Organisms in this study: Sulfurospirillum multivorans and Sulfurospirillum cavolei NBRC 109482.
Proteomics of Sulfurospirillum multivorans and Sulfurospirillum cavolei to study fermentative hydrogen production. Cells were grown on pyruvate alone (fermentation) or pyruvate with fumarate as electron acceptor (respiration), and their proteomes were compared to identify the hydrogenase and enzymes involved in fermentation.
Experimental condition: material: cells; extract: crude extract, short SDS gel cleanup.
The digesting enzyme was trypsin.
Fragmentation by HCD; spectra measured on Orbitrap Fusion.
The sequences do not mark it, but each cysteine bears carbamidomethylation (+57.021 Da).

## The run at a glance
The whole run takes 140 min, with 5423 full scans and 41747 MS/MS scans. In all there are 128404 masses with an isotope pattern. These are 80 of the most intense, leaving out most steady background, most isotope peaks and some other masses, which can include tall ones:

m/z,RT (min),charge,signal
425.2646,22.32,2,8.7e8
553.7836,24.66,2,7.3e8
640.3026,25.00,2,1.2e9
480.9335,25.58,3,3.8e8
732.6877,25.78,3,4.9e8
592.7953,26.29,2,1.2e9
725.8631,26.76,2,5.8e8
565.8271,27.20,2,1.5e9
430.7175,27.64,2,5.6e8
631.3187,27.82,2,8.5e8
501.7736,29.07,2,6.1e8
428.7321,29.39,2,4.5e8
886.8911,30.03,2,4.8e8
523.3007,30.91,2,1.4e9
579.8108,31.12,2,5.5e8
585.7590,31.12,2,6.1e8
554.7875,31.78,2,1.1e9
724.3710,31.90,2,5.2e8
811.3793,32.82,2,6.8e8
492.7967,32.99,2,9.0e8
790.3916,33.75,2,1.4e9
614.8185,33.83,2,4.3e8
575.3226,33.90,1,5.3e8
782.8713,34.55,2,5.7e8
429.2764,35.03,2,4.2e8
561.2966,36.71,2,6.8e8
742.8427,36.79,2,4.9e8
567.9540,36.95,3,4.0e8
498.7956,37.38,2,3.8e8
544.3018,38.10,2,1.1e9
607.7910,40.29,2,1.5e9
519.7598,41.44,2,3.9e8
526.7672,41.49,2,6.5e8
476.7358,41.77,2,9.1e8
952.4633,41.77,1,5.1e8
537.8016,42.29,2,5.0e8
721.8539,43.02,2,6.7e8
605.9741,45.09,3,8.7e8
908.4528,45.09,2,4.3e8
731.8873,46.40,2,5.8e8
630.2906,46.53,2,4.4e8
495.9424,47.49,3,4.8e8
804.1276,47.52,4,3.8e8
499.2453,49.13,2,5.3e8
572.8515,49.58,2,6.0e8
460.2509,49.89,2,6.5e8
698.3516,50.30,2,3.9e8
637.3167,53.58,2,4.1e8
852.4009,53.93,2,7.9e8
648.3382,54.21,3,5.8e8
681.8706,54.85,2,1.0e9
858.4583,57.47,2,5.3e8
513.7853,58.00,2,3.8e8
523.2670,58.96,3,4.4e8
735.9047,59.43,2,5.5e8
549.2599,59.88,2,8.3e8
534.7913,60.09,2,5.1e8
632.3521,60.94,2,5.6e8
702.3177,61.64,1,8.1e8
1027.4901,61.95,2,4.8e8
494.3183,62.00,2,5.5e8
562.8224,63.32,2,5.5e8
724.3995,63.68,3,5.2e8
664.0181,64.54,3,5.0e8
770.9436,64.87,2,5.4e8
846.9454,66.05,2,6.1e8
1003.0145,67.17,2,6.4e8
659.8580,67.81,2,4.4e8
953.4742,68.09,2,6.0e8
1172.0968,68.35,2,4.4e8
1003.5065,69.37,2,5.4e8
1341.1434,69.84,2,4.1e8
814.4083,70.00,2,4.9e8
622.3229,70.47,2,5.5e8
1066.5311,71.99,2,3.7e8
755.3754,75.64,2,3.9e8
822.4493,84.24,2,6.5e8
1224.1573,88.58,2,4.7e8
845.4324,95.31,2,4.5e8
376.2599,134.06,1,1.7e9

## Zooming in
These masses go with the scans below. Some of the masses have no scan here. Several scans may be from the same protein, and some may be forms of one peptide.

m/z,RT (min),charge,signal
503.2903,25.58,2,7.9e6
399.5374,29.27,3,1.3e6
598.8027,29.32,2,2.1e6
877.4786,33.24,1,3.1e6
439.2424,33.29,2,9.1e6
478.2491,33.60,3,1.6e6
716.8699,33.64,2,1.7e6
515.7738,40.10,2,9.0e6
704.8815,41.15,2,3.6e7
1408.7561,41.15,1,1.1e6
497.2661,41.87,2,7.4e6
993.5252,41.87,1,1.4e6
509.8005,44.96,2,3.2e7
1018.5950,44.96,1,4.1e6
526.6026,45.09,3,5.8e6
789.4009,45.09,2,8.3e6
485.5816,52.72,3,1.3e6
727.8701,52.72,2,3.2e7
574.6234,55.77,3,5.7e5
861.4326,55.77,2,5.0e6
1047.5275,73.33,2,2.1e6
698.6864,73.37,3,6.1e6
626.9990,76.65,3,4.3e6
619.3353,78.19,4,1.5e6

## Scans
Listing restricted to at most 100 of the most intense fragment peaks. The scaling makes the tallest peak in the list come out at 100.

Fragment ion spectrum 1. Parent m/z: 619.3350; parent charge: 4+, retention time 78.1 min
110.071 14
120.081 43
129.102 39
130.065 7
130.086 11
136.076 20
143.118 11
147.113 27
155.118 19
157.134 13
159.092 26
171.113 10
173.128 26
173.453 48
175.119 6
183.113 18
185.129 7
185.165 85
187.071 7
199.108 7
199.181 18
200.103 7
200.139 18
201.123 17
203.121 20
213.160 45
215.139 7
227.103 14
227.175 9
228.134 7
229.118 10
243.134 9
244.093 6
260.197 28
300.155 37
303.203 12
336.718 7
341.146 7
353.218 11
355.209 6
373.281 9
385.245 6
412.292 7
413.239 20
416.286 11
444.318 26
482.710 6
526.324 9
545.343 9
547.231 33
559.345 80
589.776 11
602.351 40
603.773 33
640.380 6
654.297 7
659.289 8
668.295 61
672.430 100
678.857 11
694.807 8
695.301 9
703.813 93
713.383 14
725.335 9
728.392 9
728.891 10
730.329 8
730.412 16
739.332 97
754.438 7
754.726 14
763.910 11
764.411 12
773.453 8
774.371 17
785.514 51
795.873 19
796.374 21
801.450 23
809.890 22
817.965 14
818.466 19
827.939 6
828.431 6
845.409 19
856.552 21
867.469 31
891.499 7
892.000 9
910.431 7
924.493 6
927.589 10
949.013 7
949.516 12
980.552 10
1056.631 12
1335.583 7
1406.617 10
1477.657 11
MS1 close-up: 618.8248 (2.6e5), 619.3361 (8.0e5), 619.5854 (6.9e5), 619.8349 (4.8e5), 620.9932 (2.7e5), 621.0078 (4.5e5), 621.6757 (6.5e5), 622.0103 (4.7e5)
Peptide call: IVPENKEDHNELEAALLDALLK (almost certain)
Peaks accounted for: 147.11: y1 +K; 260.20: y2 +L; 373.28: y3 +L; 444.32: y4 +A; 559.35: y5 +D; 672.43: y6 +L; 336.72: y6++; 785.51: y7 +L; 856.55: y8 +A; 927.59: y9 +A; 1056.63: y10 +E; 754.73: y20+++; 213.16: b2 +IV; 774.37: b13++; 809.89: b14++ +A; 845.41: b15++ +A; 129.10: y1-H2O; 130.09: y1-NH3; 185.17: a2; 300.16: int(LDA); 341.15: int(PEN); 413.24: int(ALLD); 110.07: imm. H

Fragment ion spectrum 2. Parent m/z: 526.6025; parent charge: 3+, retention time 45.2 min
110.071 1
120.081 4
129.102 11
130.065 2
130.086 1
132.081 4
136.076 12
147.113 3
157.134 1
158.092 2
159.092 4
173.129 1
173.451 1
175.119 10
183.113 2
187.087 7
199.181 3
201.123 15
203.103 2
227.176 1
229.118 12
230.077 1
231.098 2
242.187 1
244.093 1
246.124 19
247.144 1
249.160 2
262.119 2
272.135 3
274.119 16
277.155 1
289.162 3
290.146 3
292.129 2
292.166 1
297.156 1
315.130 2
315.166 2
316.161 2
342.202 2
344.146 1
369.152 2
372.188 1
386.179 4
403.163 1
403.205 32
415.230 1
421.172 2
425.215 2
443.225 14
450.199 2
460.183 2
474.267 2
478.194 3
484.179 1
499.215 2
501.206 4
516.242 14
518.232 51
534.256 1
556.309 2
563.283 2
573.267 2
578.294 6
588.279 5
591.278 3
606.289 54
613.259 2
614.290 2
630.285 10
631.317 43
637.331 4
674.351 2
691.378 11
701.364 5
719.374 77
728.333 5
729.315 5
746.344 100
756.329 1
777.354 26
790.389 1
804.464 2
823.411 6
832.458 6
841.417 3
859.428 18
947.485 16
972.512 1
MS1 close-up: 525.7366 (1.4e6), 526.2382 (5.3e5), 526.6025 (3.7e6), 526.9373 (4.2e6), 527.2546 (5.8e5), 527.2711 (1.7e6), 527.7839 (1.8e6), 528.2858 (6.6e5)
Peptide call: KGEGAYLIDLDNNR (almost certain)
Peaks accounted for: 175.12: y1 +R; 289.16: y2 +N; 403.21: y3 +N; 518.23: y4 +D; 631.32: y5 +L; 316.16: y5++; 746.34: y6 +D; 859.43: y7 +I; 972.51: y8 +L; 315.17: b3 +KGE; 372.19: b4 +G; 443.23: b5 +A; 606.29: b6 +Y; 719.37: b7 +L; 832.46: b8 +I; 947.49: b9 +D; 158.09: y1-NH3; 272.14: y2-NH3; 386.18: y3-NH3; 501.21: y4-NH3; 614.29: y5-NH3; 728.33: y6-H2O; 729.32: y6-NH3; 841.42: y7-H2O; 297.16: b3-H2O; 425.22: b5-H2O; 588.28: b6-H2O; 701.36: b7-H2O; 415.23: a5; 578.29: a6; 691.38: a7; 804.46: a8; 199.18: int(LI-CO); 201.12: int(ID-CO); 227.18: int(LI); 229.12: int(ID); 230.08: int(DN); 244.09: int(GEG); 249.16: int(YL-CO); 277.16: int(YL); 292.13: int(GAY); 315.13: int(GEGA); 342.20: int(LID); 344.15: int(DLD); 421.17: int(EGAY); 136.08: imm. Y

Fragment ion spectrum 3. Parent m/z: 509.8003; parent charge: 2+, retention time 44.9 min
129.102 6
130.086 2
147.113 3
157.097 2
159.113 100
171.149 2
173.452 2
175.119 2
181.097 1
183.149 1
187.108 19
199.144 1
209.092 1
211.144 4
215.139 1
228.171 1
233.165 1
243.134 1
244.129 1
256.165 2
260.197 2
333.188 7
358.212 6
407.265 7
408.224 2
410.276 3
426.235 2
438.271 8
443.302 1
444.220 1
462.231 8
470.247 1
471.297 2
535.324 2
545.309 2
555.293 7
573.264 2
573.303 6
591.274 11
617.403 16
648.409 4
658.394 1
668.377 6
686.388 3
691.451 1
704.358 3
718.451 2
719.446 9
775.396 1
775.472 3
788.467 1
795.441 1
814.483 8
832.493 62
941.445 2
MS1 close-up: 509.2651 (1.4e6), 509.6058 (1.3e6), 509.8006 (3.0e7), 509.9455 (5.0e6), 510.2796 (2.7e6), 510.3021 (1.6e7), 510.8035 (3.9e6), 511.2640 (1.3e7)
Peptide call: SVGGTPLFIK (almost certain)
Peaks accounted for: 147.11: y1 +K; 260.20: y2 +I; 407.27: y3 +F; 617.40: y5 +PL; 718.45: y6 +T; 775.47: y7 +G; 832.49: y8 +G; 187.11: b2 +SV; 244.13: b3 +G; 129.10: y1-H2O; 130.09: y1-NH3; 814.48: y8-H2O; 159.11: a2; 157.10: int(VG); 183.15: int(PL-CO); 211.14: int(PL); 358.21: int(PLF); 471.30: int(PLFI)

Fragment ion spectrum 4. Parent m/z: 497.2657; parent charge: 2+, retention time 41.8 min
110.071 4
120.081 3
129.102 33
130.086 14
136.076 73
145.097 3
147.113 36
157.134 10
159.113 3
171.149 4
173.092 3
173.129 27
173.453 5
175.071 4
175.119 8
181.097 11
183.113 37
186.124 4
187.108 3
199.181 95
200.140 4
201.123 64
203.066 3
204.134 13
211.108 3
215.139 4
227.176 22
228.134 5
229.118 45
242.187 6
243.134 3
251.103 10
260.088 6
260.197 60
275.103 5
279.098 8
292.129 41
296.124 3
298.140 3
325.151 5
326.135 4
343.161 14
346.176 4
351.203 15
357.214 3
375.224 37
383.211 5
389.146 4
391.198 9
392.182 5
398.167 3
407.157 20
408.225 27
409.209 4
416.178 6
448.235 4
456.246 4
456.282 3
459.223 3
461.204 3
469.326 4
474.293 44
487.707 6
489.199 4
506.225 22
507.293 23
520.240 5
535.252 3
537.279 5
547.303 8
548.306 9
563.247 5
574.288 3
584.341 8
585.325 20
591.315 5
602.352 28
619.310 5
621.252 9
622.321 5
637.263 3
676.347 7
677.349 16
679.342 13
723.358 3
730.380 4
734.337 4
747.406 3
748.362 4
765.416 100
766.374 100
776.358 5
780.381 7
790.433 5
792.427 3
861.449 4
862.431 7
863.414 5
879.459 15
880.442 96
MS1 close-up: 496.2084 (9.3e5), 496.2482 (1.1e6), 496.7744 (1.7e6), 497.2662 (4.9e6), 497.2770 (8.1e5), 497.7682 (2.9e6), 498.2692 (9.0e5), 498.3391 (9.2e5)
Peptide call: LDYQVDLK (almost certain)
Peaks accounted for: 147.11: y1 +K; 260.20: y2 +L; 375.22: y3 +D; 474.29: y4 +V; 602.35: y5 +Q; 765.42: y6 +Y; 383.21: y6++; 880.44: y7 +D; 229.12: b2 +LD; 392.18: b3 +Y; 520.24: b4 +Q; 619.31: b5 +V; 734.34: b6 +D; 129.10: y1-H2O; 130.09: y1-NH3; 242.19: y2-H2O; 357.21: y3-H2O; 456.28: y4-H2O; 584.34: y5-H2O; 585.33: y5-NH3; 747.41: y6-H2O; 862.43: y7-H2O; 863.41: y7-NH3; 211.11: b2-H2O; 201.12: a2; 591.32: a5; 200.14: int(QV-CO); 228.13: int(QV); 251.10: int(DY-CO); 279.10: int(DY); 292.13: int(YQ); 343.16: int(QVD); 391.20: int(YQV); 407.16: int(DYQ); 456.25: int(QVDL); 506.23: int(DYQV); 136.08: imm. Y

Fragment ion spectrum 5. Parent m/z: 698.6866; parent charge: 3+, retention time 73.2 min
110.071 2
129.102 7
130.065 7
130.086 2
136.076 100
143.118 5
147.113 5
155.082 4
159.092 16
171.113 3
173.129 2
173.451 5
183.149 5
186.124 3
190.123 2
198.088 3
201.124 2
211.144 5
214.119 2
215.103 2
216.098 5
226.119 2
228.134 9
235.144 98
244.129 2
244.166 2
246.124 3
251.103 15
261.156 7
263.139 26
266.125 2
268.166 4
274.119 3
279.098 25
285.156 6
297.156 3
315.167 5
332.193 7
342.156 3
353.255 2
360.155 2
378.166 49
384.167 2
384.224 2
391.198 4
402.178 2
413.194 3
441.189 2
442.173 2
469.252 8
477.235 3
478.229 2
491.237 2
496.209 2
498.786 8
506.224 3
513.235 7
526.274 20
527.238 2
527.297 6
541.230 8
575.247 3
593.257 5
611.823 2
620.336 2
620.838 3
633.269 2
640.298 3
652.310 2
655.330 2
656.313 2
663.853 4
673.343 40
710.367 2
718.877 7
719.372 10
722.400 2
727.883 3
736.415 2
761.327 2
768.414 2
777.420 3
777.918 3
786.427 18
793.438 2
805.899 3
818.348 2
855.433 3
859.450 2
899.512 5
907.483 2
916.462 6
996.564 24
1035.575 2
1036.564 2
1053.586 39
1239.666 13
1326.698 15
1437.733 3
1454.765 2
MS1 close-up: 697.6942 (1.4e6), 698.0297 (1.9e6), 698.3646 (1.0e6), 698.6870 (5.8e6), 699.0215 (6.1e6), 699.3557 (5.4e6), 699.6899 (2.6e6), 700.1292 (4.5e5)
Peptide call: YVDYVQSWGPLIFGHANK (almost certain)
Peaks accounted for: 147.11: y1 +K; 261.16: y2 +N; 332.19: y3 +A; 469.25: y4 +H; 526.27: y5 +G; 673.34: y6 +F; 786.43: y7 +I; 899.51: y8 +L; 996.56: y9 +P; 498.79: y9++; 1053.59: y10 +G; 527.30: y10++; 1239.67: y11 +W; 620.34: y11++; 1326.70: y12 +S; 663.85: y12++; 1454.77: y13 +Q; 727.88: y13++; 777.42: y14++ +V; 916.46: y16++ +DY; 263.14: b2 +YV; 378.17: b3 +D; 541.23: b4 +Y; 640.30: b5 +V; 129.10: y1-H2O; 130.09: y1-NH3; 244.13: y2-NH3; 315.17: y3-NH3; 656.31: y6-NH3; 1036.56: y10-NH3; 611.82: y11-NH3++; 1437.73: y13-NH3; 718.88: y13-H2O++; 719.37: y13-NH3++; 768.41: y14-H2O++; 360.16: b3-H2O; 235.14: a2; 513.24: a4; 155.08: int(GP); 183.15: int(PL-CO); 198.09: int(QS-H2O); 211.14: int(PL); 215.10: int(VD); 216.10: int(QS); 228.13: int(VQ); 246.12: int(SW-CO); 251.10: int(DY-CO); 266.13: int(GHA); 268.17: int(GPL); 274.12: int(SW); 279.10: int(DY); 342.16: int(FGH); 384.17: int(QSW-H2O); 391.20: int(YVQ); 402.18: int(QSW); 413.19: int(FGHA); 477.24: int(VDYV); 478.23: int(YVQS); 506.22: int(DYVQ); 110.07: imm. H; 136.08: imm. Y; 159.09: imm. W; 620.84: y11++ iso1; 777.92: y14++ iso1

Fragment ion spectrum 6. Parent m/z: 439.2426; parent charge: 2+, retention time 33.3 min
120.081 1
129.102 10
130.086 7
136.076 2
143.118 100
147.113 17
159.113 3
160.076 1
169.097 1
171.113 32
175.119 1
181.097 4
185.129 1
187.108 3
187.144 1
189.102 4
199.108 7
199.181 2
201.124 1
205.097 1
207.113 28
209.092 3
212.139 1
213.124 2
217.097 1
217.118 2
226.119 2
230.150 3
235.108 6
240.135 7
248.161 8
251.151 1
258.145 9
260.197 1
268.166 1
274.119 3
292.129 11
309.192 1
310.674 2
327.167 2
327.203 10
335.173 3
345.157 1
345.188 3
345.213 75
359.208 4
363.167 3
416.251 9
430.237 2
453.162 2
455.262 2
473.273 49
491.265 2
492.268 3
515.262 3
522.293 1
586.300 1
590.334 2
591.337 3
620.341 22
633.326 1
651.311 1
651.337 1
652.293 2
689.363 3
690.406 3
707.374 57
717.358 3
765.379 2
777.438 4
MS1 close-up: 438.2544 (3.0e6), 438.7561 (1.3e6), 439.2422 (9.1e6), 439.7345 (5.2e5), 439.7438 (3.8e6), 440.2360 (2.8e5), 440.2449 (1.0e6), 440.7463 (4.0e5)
Peptide call: GLSFGAPTK (almost certain)
Peaks accounted for: 147.11: y1 +K; 248.16: y2 +T; 345.21: y3 +P; 416.25: y4 +A; 473.27: y5 +G; 620.34: y6 +F; 310.67: y6++; 707.37: y7 +S; 171.11: b2 +GL; 258.15: b3 +S; 129.10: y1-H2O; 130.09: y1-NH3; 327.20: y3-H2O; 455.26: y5-H2O; 689.36: y7-H2O; 345.19: y7-H2O++; 240.14: b3-H2O; 515.26: b6-H2O; 143.12: a2; 230.15: a3; 430.24: precursor-H2O++; 169.10: int(AP); 181.10: int(PT-H2O); 199.11: int(PT); 201.12: int(LS); 205.10: int(FG); 207.11: int(SF-CO); 217.10: int(SF-H2O); 226.12: int(GAP); 235.11: int(SF); 274.12: int(SFG-H2O); 292.13: int(SFG); 327.17: int(GAPT); 363.17: int(SFGA); 120.08: imm. F

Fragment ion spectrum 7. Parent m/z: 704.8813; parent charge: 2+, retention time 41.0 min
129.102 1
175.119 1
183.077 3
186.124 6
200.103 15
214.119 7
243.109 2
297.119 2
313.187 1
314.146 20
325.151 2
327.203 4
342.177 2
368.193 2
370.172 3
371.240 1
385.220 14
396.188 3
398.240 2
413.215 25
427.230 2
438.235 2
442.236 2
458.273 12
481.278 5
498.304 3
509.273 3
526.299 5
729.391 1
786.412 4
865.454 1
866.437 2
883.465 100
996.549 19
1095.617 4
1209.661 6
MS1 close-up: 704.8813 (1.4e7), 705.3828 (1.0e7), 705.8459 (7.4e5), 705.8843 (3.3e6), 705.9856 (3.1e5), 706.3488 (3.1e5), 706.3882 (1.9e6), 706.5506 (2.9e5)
Peptide call: AQNVIPGGVDSPVR (almost certain)
Peaks accounted for: 175.12: y1 +R; 371.24: y3 +PV; 458.27: y4 +S; 729.39: y7 +GVD; 786.41: y8 +G; 883.47: y9 +P; 442.24: y9++; 996.55: y10 +I; 1095.62: y11 +V; 1209.66: y12 +N; 200.10: b2 +AQ; 314.15: b3 +N; 413.22: b4 +V; 526.30: b5 +I; 865.45: y9-H2O; 866.44: y9-NH3; 183.08: b2-NH3; 297.12: b3-NH3; 396.19: b4-NH3; 509.27: b5-NH3; 385.22: a4; 498.30: a5; 186.12: int(NV-CO); 214.12: int(NV); 243.11: int(QN); 327.20: int(NVI); 342.18: int(QNV)

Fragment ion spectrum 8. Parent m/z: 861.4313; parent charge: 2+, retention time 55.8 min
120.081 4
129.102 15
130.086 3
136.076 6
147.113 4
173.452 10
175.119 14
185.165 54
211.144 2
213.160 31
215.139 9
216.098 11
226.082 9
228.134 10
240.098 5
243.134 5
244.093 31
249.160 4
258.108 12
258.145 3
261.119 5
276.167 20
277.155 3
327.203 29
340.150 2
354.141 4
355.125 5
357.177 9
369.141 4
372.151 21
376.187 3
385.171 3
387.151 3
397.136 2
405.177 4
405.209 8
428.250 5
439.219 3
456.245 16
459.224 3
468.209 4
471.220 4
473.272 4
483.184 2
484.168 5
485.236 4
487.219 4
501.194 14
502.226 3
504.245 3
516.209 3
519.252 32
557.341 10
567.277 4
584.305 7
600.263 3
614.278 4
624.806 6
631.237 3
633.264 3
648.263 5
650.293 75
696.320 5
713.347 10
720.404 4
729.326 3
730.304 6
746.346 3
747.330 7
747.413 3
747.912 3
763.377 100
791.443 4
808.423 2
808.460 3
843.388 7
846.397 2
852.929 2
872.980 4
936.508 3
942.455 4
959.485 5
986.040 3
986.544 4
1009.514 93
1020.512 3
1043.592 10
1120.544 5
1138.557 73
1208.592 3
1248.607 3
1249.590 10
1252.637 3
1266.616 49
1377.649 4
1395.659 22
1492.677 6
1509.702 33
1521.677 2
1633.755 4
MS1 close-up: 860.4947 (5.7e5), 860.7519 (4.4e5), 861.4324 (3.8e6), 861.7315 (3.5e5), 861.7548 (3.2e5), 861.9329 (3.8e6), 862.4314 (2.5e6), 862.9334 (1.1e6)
Peptide call: VINEQEFVIMNETR (almost certain)
Peaks accounted for: 175.12: y1 +R; 276.17: y2 +T; 405.21: y3 +E; 519.25: y4 +N; 650.29: y5 +M; 763.38: y6 +I; 1009.51: y8 +FV; 1138.56: y9 +E; 1266.62: y10 +Q; 1395.66: y11 +E; 1509.70: y12 +N; 213.16: b2 +VI; 327.20: b3 +N; 456.25: b4 +E; 584.31: b5 +Q; 713.35: b6 +E; 959.49: b8 +FV; 502.23: y4-NH3; 633.26: y5-NH3; 746.35: y6-NH3; 1120.54: y9-H2O; 1248.61: y10-H2O; 1249.59: y10-NH3; 624.81: y10-H2O++; 1377.65: y11-H2O; 1492.68: y12-NH3; 439.22: b4-NH3; 567.28: b5-NH3; 696.32: b6-NH3; 843.39: b7-NH3; 942.46: b8-NH3; 185.17: a2; 428.25: a4; 216.10: int(NE-CO); 226.08: int(NE-H2O); 228.13: int(IN); 240.10: int(EQ-H2O); 244.09: int(NE); 258.11: int(EQ); 354.14: int(NEQ-H2O); 357.18: int(INE); 369.14: int(EQE-H2O); 372.15: int(NEQ); 376.19: int(EFV); 387.15: int(EQE); 405.18: int(QEF); 485.24: int(INEQ); 501.19: int(NEQE); 504.25: int(QEFV); 120.08: imm. F

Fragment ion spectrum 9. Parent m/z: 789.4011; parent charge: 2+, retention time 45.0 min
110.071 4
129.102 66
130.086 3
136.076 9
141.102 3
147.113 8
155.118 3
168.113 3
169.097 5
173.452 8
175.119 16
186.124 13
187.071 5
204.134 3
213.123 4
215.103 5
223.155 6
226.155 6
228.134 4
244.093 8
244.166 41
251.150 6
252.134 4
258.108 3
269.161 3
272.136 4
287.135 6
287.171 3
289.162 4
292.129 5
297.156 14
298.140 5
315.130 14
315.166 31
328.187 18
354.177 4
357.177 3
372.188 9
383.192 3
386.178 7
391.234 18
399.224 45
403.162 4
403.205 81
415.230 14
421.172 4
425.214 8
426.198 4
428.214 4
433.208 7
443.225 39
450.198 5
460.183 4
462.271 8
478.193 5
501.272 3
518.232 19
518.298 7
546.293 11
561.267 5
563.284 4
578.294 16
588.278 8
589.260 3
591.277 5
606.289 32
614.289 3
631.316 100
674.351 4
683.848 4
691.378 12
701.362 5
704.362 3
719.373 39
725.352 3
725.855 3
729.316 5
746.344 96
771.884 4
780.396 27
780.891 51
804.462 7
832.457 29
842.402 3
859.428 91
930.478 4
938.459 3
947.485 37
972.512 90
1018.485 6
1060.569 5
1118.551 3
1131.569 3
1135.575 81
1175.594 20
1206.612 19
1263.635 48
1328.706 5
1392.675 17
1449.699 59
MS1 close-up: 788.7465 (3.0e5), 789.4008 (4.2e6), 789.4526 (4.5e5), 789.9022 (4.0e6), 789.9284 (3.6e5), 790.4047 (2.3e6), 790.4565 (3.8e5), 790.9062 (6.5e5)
The same neutral mass as scan 2, at another charge and at about the same time. Recurring here: that scan's y1, y2, y3, y4, y5, y6, y7 and y8.
Peptide call: KGEGAYLIDLDNNR (almost certain)
Peaks accounted for: 175.12: y1 +R; 289.16: y2 +N; 403.21: y3 +N; 518.23: y4 +D; 631.32: y5 +L; 746.34: y6 +D; 859.43: y7 +I; 972.51: y8 +L; 1135.58: y9 +Y; 1206.61: y10 +A; 1263.64: y11 +G; 1392.68: y12 +E; 1449.70: y13 +G; 725.35: y13++; 186.12: b2 +KG; 315.17: b3 +E; 372.19: b4 +G; 443.23: b5 +A; 606.29: b6 +Y; 719.37: b7 +L; 832.46: b8 +I; 947.49: b9 +D; 1060.57: b10 +L; 1175.59: b11 +D; 272.14: y2-NH3; 386.18: y3-NH3; 614.29: y5-NH3; 729.32: y6-NH3; 842.40: y7-NH3; 1118.55: y9-NH3; 168.11: b2-H2O; 169.10: b2-NH3; 297.16: b3-H2O; 298.14: b3-NH3; 354.18: b4-H2O; 425.21: b5-H2O; 426.20: b5-NH3; 588.28: b6-H2O; 589.26: b6-NH3; 701.36: b7-H2O; 287.17: a3; 415.23: a5; 578.29: a6; 691.38: a7; 804.46: a8; 780.40: precursor-H2O++; 780.89: precursor-NH3++; 187.07: int(GE); 244.09: int(GEG); 258.11: int(EGA); 292.13: int(GAY); 315.13: int(GEGA); 421.17: int(EGAY); 136.08: imm. Y; 725.86: y13++ iso1

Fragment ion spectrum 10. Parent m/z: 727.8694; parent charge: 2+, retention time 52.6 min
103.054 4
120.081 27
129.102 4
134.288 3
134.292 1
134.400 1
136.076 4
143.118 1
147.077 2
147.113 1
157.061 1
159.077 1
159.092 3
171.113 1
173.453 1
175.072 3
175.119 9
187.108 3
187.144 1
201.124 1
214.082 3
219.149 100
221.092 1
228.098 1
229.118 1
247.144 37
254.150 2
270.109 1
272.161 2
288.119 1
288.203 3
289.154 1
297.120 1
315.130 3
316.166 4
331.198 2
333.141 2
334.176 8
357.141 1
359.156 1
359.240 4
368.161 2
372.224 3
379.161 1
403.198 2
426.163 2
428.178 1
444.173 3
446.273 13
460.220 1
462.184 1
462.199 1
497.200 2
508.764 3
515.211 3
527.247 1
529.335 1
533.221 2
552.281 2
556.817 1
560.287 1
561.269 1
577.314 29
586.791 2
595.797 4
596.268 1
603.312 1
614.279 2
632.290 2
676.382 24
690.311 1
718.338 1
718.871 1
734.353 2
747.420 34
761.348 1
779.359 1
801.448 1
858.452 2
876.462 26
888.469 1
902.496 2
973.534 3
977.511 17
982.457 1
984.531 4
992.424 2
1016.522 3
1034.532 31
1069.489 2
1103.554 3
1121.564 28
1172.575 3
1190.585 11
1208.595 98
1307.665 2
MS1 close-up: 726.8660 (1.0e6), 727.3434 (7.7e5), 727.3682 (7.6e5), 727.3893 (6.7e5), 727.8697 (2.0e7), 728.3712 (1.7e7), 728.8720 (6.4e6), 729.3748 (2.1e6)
Peptide call: FVSSGTEAVMSAIR (almost certain)
Peaks accounted for: 175.12: y1 +R; 288.20: y2 +I; 359.24: y3 +A; 446.27: y4 +S; 577.31: y5 +M; 676.38: y6 +V; 747.42: y7 +A; 876.46: y8 +E; 977.51: y9 +T; 1034.53: y10 +G; 1121.56: y11 +S; 1208.60: y12 +S; 1307.67: y13 +V; 247.14: b2 +FV; 334.18: b3 +S; 779.36: b8; 560.29: y5-NH3; 858.45: y8-H2O; 1016.52: y10-H2O; 508.76: y10-H2O++; 1103.55: y11-H2O; 552.28: y11-H2O++; 1190.59: y12-H2O; 595.80: y12-H2O++; 316.17: b3-H2O; 403.20: b4-H2O; 460.22: b5-H2O; 561.27: b6-H2O; 690.31: b7-H2O; 761.35: b8-H2O; 219.15: a2; 718.87: precursor-H2O++; 143.12: int(AV-CO); 147.08: int(SS-CO); 157.06: int(SS-H2O); 159.08: int(GT); 171.11: int(AV); 175.07: int(SS); 187.11: int(VS); 254.15: int(SAI-H2O); 270.11: int(GTE-H2O); 272.16: int(SAI); 288.12: int(GTE); 333.14: int(SSGT); 359.16: int(GTEA); 120.08: imm. F

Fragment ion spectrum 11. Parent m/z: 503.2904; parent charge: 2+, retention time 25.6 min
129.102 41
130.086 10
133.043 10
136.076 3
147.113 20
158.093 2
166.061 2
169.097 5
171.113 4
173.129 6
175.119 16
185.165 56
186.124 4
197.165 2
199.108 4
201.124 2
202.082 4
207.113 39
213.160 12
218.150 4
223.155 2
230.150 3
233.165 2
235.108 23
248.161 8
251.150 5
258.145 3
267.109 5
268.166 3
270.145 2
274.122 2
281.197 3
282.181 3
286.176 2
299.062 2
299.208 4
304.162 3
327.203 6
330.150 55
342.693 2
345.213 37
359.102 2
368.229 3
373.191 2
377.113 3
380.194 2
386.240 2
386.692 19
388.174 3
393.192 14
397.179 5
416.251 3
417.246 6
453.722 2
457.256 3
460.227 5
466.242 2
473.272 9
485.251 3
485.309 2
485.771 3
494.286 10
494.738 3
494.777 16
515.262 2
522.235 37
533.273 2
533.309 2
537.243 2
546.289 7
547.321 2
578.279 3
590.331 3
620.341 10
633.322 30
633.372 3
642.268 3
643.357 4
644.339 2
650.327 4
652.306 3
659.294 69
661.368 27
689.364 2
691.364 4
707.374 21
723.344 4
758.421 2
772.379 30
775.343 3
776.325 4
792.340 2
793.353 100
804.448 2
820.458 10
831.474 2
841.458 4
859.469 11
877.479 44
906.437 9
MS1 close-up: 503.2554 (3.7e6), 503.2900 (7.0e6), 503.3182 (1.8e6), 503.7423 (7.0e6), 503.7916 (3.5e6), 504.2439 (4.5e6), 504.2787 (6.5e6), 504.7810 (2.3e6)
Compared with scan 6, this peptide measures about 128.10 Da heavier. The peaks in common include scan 6's y1, y2, y3, y4, y5, y6 and y7. Shifted by that mass: scan 6's b2 to 299.21 (b3 here), b3 to 386.24 (b4 here).
Peptide call: KGLSFGAPTK (almost certain)
Peaks accounted for: 147.11: y1 +K; 248.16: y2 +T; 345.21: y3 +P; 416.25: y4 +A; 473.27: y5 +G; 620.34: y6 +F; 707.37: y7 +S; 820.46: y8 +L; 877.48: y9 +G; 186.12: b2 +KG; 299.21: b3 +L; 386.24: b4 +S; 533.31: b5 +F; 590.33: b6 +G; 661.37: b7 +A; 758.42: b8 +P; 859.47: b9 +T; 129.10: y1-H2O; 130.09: y1-NH3; 230.15: y2-H2O; 327.20: y3-H2O; 689.36: y7-H2O; 169.10: b2-NH3; 281.20: b3-H2O; 282.18: b3-NH3; 368.23: b4-H2O; 643.36: b7-H2O; 644.34: b7-NH3; 841.46: b9-H2O; 633.37: a7; 831.47: a9; 494.29: precursor-H2O++; 494.78: precursor-NH3++; 258.15: int(GLS); 270.15: int(APT); 373.19: int(FGAP)
Another precursor seems to contribute: SFIHESMR [z=2] - 175.12: y1; 235.11: b2; 393.19: y3; 485.25: b4; 522.24: y4; 659.29: y5; 772.38: y6

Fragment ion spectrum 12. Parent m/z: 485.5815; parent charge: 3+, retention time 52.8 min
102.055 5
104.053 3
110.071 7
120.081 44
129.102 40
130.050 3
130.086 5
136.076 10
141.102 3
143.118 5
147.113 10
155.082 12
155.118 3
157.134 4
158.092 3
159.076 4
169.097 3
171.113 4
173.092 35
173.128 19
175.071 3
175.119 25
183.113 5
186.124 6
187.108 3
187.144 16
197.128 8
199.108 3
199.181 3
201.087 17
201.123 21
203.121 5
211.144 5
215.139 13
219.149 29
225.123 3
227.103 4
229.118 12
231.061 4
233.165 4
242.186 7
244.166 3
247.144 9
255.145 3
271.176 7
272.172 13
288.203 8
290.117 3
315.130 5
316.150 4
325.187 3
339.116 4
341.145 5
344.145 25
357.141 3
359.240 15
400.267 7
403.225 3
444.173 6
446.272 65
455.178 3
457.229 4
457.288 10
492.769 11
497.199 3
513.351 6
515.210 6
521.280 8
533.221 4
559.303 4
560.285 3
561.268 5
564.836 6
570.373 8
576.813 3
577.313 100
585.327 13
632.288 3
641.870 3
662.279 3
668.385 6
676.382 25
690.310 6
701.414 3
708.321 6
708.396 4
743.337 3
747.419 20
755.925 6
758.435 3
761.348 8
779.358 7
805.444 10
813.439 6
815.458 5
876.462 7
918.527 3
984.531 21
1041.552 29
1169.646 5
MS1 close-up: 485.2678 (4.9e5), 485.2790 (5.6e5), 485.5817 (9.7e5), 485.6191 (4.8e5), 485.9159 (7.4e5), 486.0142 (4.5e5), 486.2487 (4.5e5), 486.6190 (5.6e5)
Same neutral mass as scan 10, in a different charge state and at about the same time. Shared peaks include scan 10's y1, y2, y3, y4, y5, y6, y7 and y8.
Peptide call: FVSSGTEAVMSAIR (almost certain)
Peaks accounted for: 175.12: y1 +R; 288.20: y2 +I; 359.24: y3 +A; 446.27: y4 +S; 577.31: y5 +M; 676.38: y6 +V; 747.42: y7 +A; 876.46: y8 +E; 247.14: b2 +FV; 708.32: b7; 779.36: b8 +A; 158.09: y1-NH3; 271.18: y2-NH3; 559.30: y5-H2O; 560.29: y5-NH3; 561.27: b6-H2O; 690.31: b7-H2O; 761.35: b8-H2O; 219.15: a2; 143.12: int(AV-CO); 159.08: int(GT); 169.10: int(VS-H2O); 171.11: int(AV); 173.09: int(EA-CO); 175.07: int(SS); 187.11: int(VS); 201.09: int(EA); 290.12: int(MSA); 102.06: imm. E; 104.05: imm. M; 120.08: imm. F

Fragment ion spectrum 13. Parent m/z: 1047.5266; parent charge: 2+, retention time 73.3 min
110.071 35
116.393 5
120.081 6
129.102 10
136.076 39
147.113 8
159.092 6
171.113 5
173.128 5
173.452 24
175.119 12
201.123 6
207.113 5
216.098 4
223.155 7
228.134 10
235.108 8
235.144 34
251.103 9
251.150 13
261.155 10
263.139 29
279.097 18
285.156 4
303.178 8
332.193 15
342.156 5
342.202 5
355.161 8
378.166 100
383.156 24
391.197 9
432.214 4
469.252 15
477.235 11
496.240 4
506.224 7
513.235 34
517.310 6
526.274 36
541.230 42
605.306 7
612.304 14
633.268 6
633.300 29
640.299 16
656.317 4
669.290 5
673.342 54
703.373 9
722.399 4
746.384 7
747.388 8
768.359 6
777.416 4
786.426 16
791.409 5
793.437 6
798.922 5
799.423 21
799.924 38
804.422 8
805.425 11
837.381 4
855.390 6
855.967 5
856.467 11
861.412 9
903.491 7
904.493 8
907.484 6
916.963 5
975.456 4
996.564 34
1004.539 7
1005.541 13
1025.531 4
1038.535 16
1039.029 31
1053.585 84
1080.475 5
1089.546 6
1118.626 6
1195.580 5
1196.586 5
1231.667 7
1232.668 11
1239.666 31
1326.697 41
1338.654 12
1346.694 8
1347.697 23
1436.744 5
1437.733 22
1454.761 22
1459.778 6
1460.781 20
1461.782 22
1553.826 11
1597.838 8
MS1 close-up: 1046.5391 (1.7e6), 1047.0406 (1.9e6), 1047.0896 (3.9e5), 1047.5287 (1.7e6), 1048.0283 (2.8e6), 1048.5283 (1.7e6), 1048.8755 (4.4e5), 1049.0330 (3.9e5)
Same neutral mass as scan 5, at another charge and at about the same time. The peaks in common include scan 5's y6, y7, y9, y10, y11, y12, y13 and y14++.
Peptide call: YVDYVQSWGPLIFGHANK (almost certain)
Peaks accounted for: 147.11: y1 +K; 261.16: y2 +N; 332.19: y3 +A; 469.25: y4 +H; 526.27: y5 +G; 673.34: y6 +F; 786.43: y7 +I; 996.56: y9 +PL; 1053.59: y10 +G; 1239.67: y11 +W; 1326.70: y12 +S; 1454.76: y13 +Q; 1553.83: y14 +V; 777.42: y14++; 263.14: b2 +YV; 378.17: b3 +D; 541.23: b4 +Y; 640.30: b5 +V; 768.36: b6 +Q; 855.39: b7 +S; 129.10: y1-H2O; 656.32: y6-NH3; 1436.74: y13-H2O; 1437.73: y13-NH3; 837.38: b7-H2O; 1080.48: b9-H2O; 235.14: a2; 513.24: a4; 612.30: a5; 216.10: int(QS); 228.13: int(VQ); 251.10: int(DY-CO); 279.10: int(DY); 342.16: int(FGH); 391.20: int(YVQ); 477.24: int(VDYV); 506.22: int(DYVQ); 110.07: imm. H; 120.08: imm. F; 136.08: imm. Y; 159.09: imm. W

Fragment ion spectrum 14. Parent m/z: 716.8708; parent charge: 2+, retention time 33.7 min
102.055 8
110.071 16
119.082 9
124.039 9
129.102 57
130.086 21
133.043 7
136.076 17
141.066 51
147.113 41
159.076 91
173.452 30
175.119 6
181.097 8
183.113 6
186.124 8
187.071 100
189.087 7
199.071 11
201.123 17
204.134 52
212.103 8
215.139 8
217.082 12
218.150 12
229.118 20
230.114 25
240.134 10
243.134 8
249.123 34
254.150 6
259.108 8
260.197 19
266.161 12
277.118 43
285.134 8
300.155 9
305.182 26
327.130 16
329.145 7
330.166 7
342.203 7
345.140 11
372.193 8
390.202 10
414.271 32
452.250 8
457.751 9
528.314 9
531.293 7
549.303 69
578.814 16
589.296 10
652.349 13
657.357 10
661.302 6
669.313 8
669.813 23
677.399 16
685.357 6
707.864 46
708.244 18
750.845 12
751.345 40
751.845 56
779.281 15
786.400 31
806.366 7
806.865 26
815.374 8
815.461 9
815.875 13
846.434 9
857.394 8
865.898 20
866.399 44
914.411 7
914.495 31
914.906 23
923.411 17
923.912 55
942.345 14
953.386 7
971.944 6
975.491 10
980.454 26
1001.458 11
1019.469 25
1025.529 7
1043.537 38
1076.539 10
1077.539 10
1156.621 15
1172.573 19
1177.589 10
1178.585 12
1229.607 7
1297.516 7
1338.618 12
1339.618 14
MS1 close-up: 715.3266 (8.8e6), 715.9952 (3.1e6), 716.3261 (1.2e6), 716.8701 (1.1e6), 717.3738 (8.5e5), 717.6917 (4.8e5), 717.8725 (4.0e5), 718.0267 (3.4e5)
Peptide call: EFIEKEENPIGK (almost certain)
Peaks accounted for: 147.11: y1 +K; 204.13: y2 +G; 414.27: y4 +PI; 528.31: y5 +N; 657.36: y6 +E; 786.40: y7 +E; 914.50: y8 +K; 457.75: y8++; 1043.54: y9 +E; 1156.62: y10 +I; 578.81: y10++; 652.35: y11++ +F; 277.12: b2 +EF; 390.20: b3 +I; 1019.47: b8; 1229.61: b10 +PI; 129.10: y1-H2O; 130.09: y1-NH3; 186.12: y2-H2O; 1025.53: y9-H2O; 259.11: b2-H2O; 372.19: b3-H2O; 1001.46: b8-H2O; 102.06: a1; 249.12: a2; 707.86: precursor-H2O++

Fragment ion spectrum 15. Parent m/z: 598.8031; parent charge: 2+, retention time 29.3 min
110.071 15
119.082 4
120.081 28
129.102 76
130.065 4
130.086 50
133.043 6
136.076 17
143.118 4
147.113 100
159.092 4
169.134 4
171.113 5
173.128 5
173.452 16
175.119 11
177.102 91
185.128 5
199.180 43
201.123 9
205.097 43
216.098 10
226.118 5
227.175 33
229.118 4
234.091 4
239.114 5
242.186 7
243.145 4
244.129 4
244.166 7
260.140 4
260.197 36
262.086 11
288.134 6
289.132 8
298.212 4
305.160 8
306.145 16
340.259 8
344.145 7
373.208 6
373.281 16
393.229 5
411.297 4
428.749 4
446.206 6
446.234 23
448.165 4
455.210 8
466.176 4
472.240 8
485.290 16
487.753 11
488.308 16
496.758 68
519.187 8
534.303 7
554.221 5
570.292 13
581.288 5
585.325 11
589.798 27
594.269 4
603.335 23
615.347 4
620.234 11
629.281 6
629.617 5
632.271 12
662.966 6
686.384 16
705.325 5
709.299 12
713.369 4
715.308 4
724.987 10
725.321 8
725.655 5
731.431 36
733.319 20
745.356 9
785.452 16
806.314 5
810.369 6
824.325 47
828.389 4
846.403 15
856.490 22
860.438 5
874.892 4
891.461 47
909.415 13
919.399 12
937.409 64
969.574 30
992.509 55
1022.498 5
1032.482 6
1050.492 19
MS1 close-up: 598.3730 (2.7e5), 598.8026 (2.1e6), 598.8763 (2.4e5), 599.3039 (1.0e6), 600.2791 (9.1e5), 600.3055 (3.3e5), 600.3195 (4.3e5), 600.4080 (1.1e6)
Peptide call: GFTCKDDIIK (almost certain)
Peaks accounted for: 147.11: y1 +K; 260.20: y2 +I; 373.28: y3 +I; 488.31: y4 +D; 603.34: y5 +D; 731.43: y6 +K; 891.46: y7 +C; 446.23: y7++; 992.51: y8 +T; 496.76: y8++; 570.29: y9++ +F; 205.10: b2 +GF; 306.15: b3 +T; 466.18: b4 +C; 594.27: b5 +K; 709.30: b6 +D; 824.33: b7 +D; 937.41: b8 +I; 1050.49: b9 +I; 129.10: y1-H2O; 130.09: y1-NH3; 242.19: y2-H2O; 585.33: y5-H2O; 487.75: y8-H2O++; 288.13: b3-H2O; 448.17: b4-H2O; 806.31: b7-H2O; 919.40: b8-H2O; 1032.48: b9-H2O; 177.10: a2; 909.42: a8; 1022.50: a9; 589.80: precursor-H2O++; 201.12: int(DI-CO); 229.12: int(DI); 234.09: int(TC-CO); 244.13: int(KD); 262.09: int(TC); 289.13: int(CK); 344.15: int(DDI); 472.24: int(KDDI); 519.19: int(CKDD); 120.08: imm. F; 133.04: imm. C(cam)
Another precursor seems to contribute: IILAVANKPEK [z=2] - 227.18: b2; 340.26: b3; 373.21: y3; 411.30: b4; 615.35: y5; 686.38: y6; 785.45: y7; 856.49: y8; 969.57: y9

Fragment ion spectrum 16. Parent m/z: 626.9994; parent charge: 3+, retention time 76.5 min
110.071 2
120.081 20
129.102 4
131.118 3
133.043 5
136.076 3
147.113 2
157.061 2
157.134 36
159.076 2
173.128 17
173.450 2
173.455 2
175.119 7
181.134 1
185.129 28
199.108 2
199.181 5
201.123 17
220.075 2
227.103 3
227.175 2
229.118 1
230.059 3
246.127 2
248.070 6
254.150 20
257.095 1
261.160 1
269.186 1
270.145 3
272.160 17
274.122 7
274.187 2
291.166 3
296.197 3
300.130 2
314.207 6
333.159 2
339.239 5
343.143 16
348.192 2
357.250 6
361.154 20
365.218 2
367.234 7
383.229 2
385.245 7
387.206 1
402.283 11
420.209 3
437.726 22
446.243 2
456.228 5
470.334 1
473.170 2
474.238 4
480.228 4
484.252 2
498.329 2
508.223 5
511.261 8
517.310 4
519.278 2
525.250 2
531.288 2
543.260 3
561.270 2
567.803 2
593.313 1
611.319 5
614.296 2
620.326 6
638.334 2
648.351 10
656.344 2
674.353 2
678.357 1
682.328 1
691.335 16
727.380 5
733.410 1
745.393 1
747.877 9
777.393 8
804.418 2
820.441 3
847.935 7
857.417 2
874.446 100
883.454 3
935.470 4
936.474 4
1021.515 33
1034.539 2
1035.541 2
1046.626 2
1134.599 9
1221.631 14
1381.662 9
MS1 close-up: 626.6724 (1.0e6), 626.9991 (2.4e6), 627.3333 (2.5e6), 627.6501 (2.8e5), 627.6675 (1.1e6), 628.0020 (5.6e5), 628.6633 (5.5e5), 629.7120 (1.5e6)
Peptide call: LASLICSLFPEMDKVR (almost certain)
Peaks accounted for: 175.12: y1 +R; 274.19: y2 +V; 402.28: y3 +K; 517.31: y4 +D; 648.35: y5 +M; 777.39: y6 +E; 874.45: y7 +P; 437.73: y7++; 1021.52: y8 +F; 511.26: y8++; 1134.60: y9 +L; 567.80: y9++; 1221.63: y10 +S; 611.32: y10++; 1381.66: y11 +C; 691.34: y11++; 747.88: y12++ +I; 804.42: y13++ +L; 847.94: y14++ +S; 883.45: y15++ +A; 185.13: b2 +LA; 272.16: b3 +S; 385.25: b4 +L; 498.33: b5 +I; 745.39: b7 +CS; 857.42: y7-NH3; 682.33: y11-H2O++; 254.15: b3-H2O; 367.23: b4-H2O; 727.38: b7-H2O; 157.13: a2; 357.25: a4; 470.33: a5; 159.08: int(AS); 173.13: int(SL-CO); 199.11: int(PE-CO); 199.18: int(LI-CO); 201.12: int(SL); 220.08: int(CS-CO); 227.10: int(PE); 227.18: int(LI); 230.06: int(CS-H2O); 246.13: int(IC-CO); 248.07: int(CS); 261.16: int(LF); 274.12: int(IC); 296.20: int(SLI-H2O); 314.21: int(SLI); 343.14: int(ICS-H2O); 348.19: int(SLF); 361.15: int(ICS); 387.21: int(LIC); 473.17: int(PEMD); 474.24: int(SLIC); 508.22: int(CSLF); 120.08: imm. F; 133.04: imm. C(cam)
Another precursor seems to contribute: ALNNALFVVDSLTVESGK [z=3] - 147.11: y1; 291.17: y3; 420.21: y4; 484.25: b5; 519.28: y5; 620.33: y6; 733.41: y7; 820.44: y8; 935.47: y9; 1034.54: y10

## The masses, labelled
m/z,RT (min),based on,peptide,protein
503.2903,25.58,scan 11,KGLSFGAPTK,hemL
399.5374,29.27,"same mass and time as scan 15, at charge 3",GFTCKDDIIK,hemL
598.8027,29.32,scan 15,GFTCKDDIIK,hemL
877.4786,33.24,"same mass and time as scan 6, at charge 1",GLSFGAPTK,hemL
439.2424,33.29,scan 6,GLSFGAPTK,hemL
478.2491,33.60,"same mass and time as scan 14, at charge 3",EFIEKEENPIGK,Uncharacterized protein (A0AA86E351)
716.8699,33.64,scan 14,EFIEKEENPIGK,Uncharacterized protein (A0AA86E351)
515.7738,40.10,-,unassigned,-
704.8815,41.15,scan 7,AQNVIPGGVDSPVR,hemL
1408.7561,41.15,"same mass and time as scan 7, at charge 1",AQNVIPGGVDSPVR,hemL
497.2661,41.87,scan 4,LDYQVDLK,Uncharacterized protein (A0AA86E351)
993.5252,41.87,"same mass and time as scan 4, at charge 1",LDYQVDLK,Uncharacterized protein (A0AA86E351)
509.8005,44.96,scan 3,SVGGTPLFIK,hemL
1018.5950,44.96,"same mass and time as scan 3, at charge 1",SVGGTPLFIK,hemL
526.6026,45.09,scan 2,KGEGAYLIDLDNNR,hemL
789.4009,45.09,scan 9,KGEGAYLIDLDNNR,hemL
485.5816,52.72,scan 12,FVSSGTEAVMSAIR,hemL
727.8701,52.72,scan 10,FVSSGTEAVMSAIR,hemL
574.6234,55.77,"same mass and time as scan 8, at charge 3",VINEQEFVIMNETR,Uncharacterized protein (A0AA86E351)
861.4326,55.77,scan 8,VINEQEFVIMNETR,Uncharacterized protein (A0AA86E351)
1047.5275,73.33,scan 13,YVDYVQSWGPLIFGHANK,hemL
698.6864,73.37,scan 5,YVDYVQSWGPLIFGHANK,hemL
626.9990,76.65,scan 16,LASLICSLFPEMDKVR,hemL
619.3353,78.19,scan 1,IVPENKEDHNELEAALLDALLK,Uncharacterized protein (A0AA86E351)

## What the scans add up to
- Scans 1, 4, 8 and 14: 4 peptides of Uncharacterized protein (SMUL_2184, A0AA86E351). These scans cover residues 13-24, 66-79, 89-96 and 111-132 of its 157 residues.
- Scans 2, 3, 5, 6, 7, 9, 10, 11, 12, 13, 15 and 16: 9 peptides of Glutamate-1-semialdehyde 2,1-aminomutase (hemL, A0AA86ALB2). These scans cover residues 13-26, 30-71, 83-92, 97-126 and 130-139 of its 428 residues.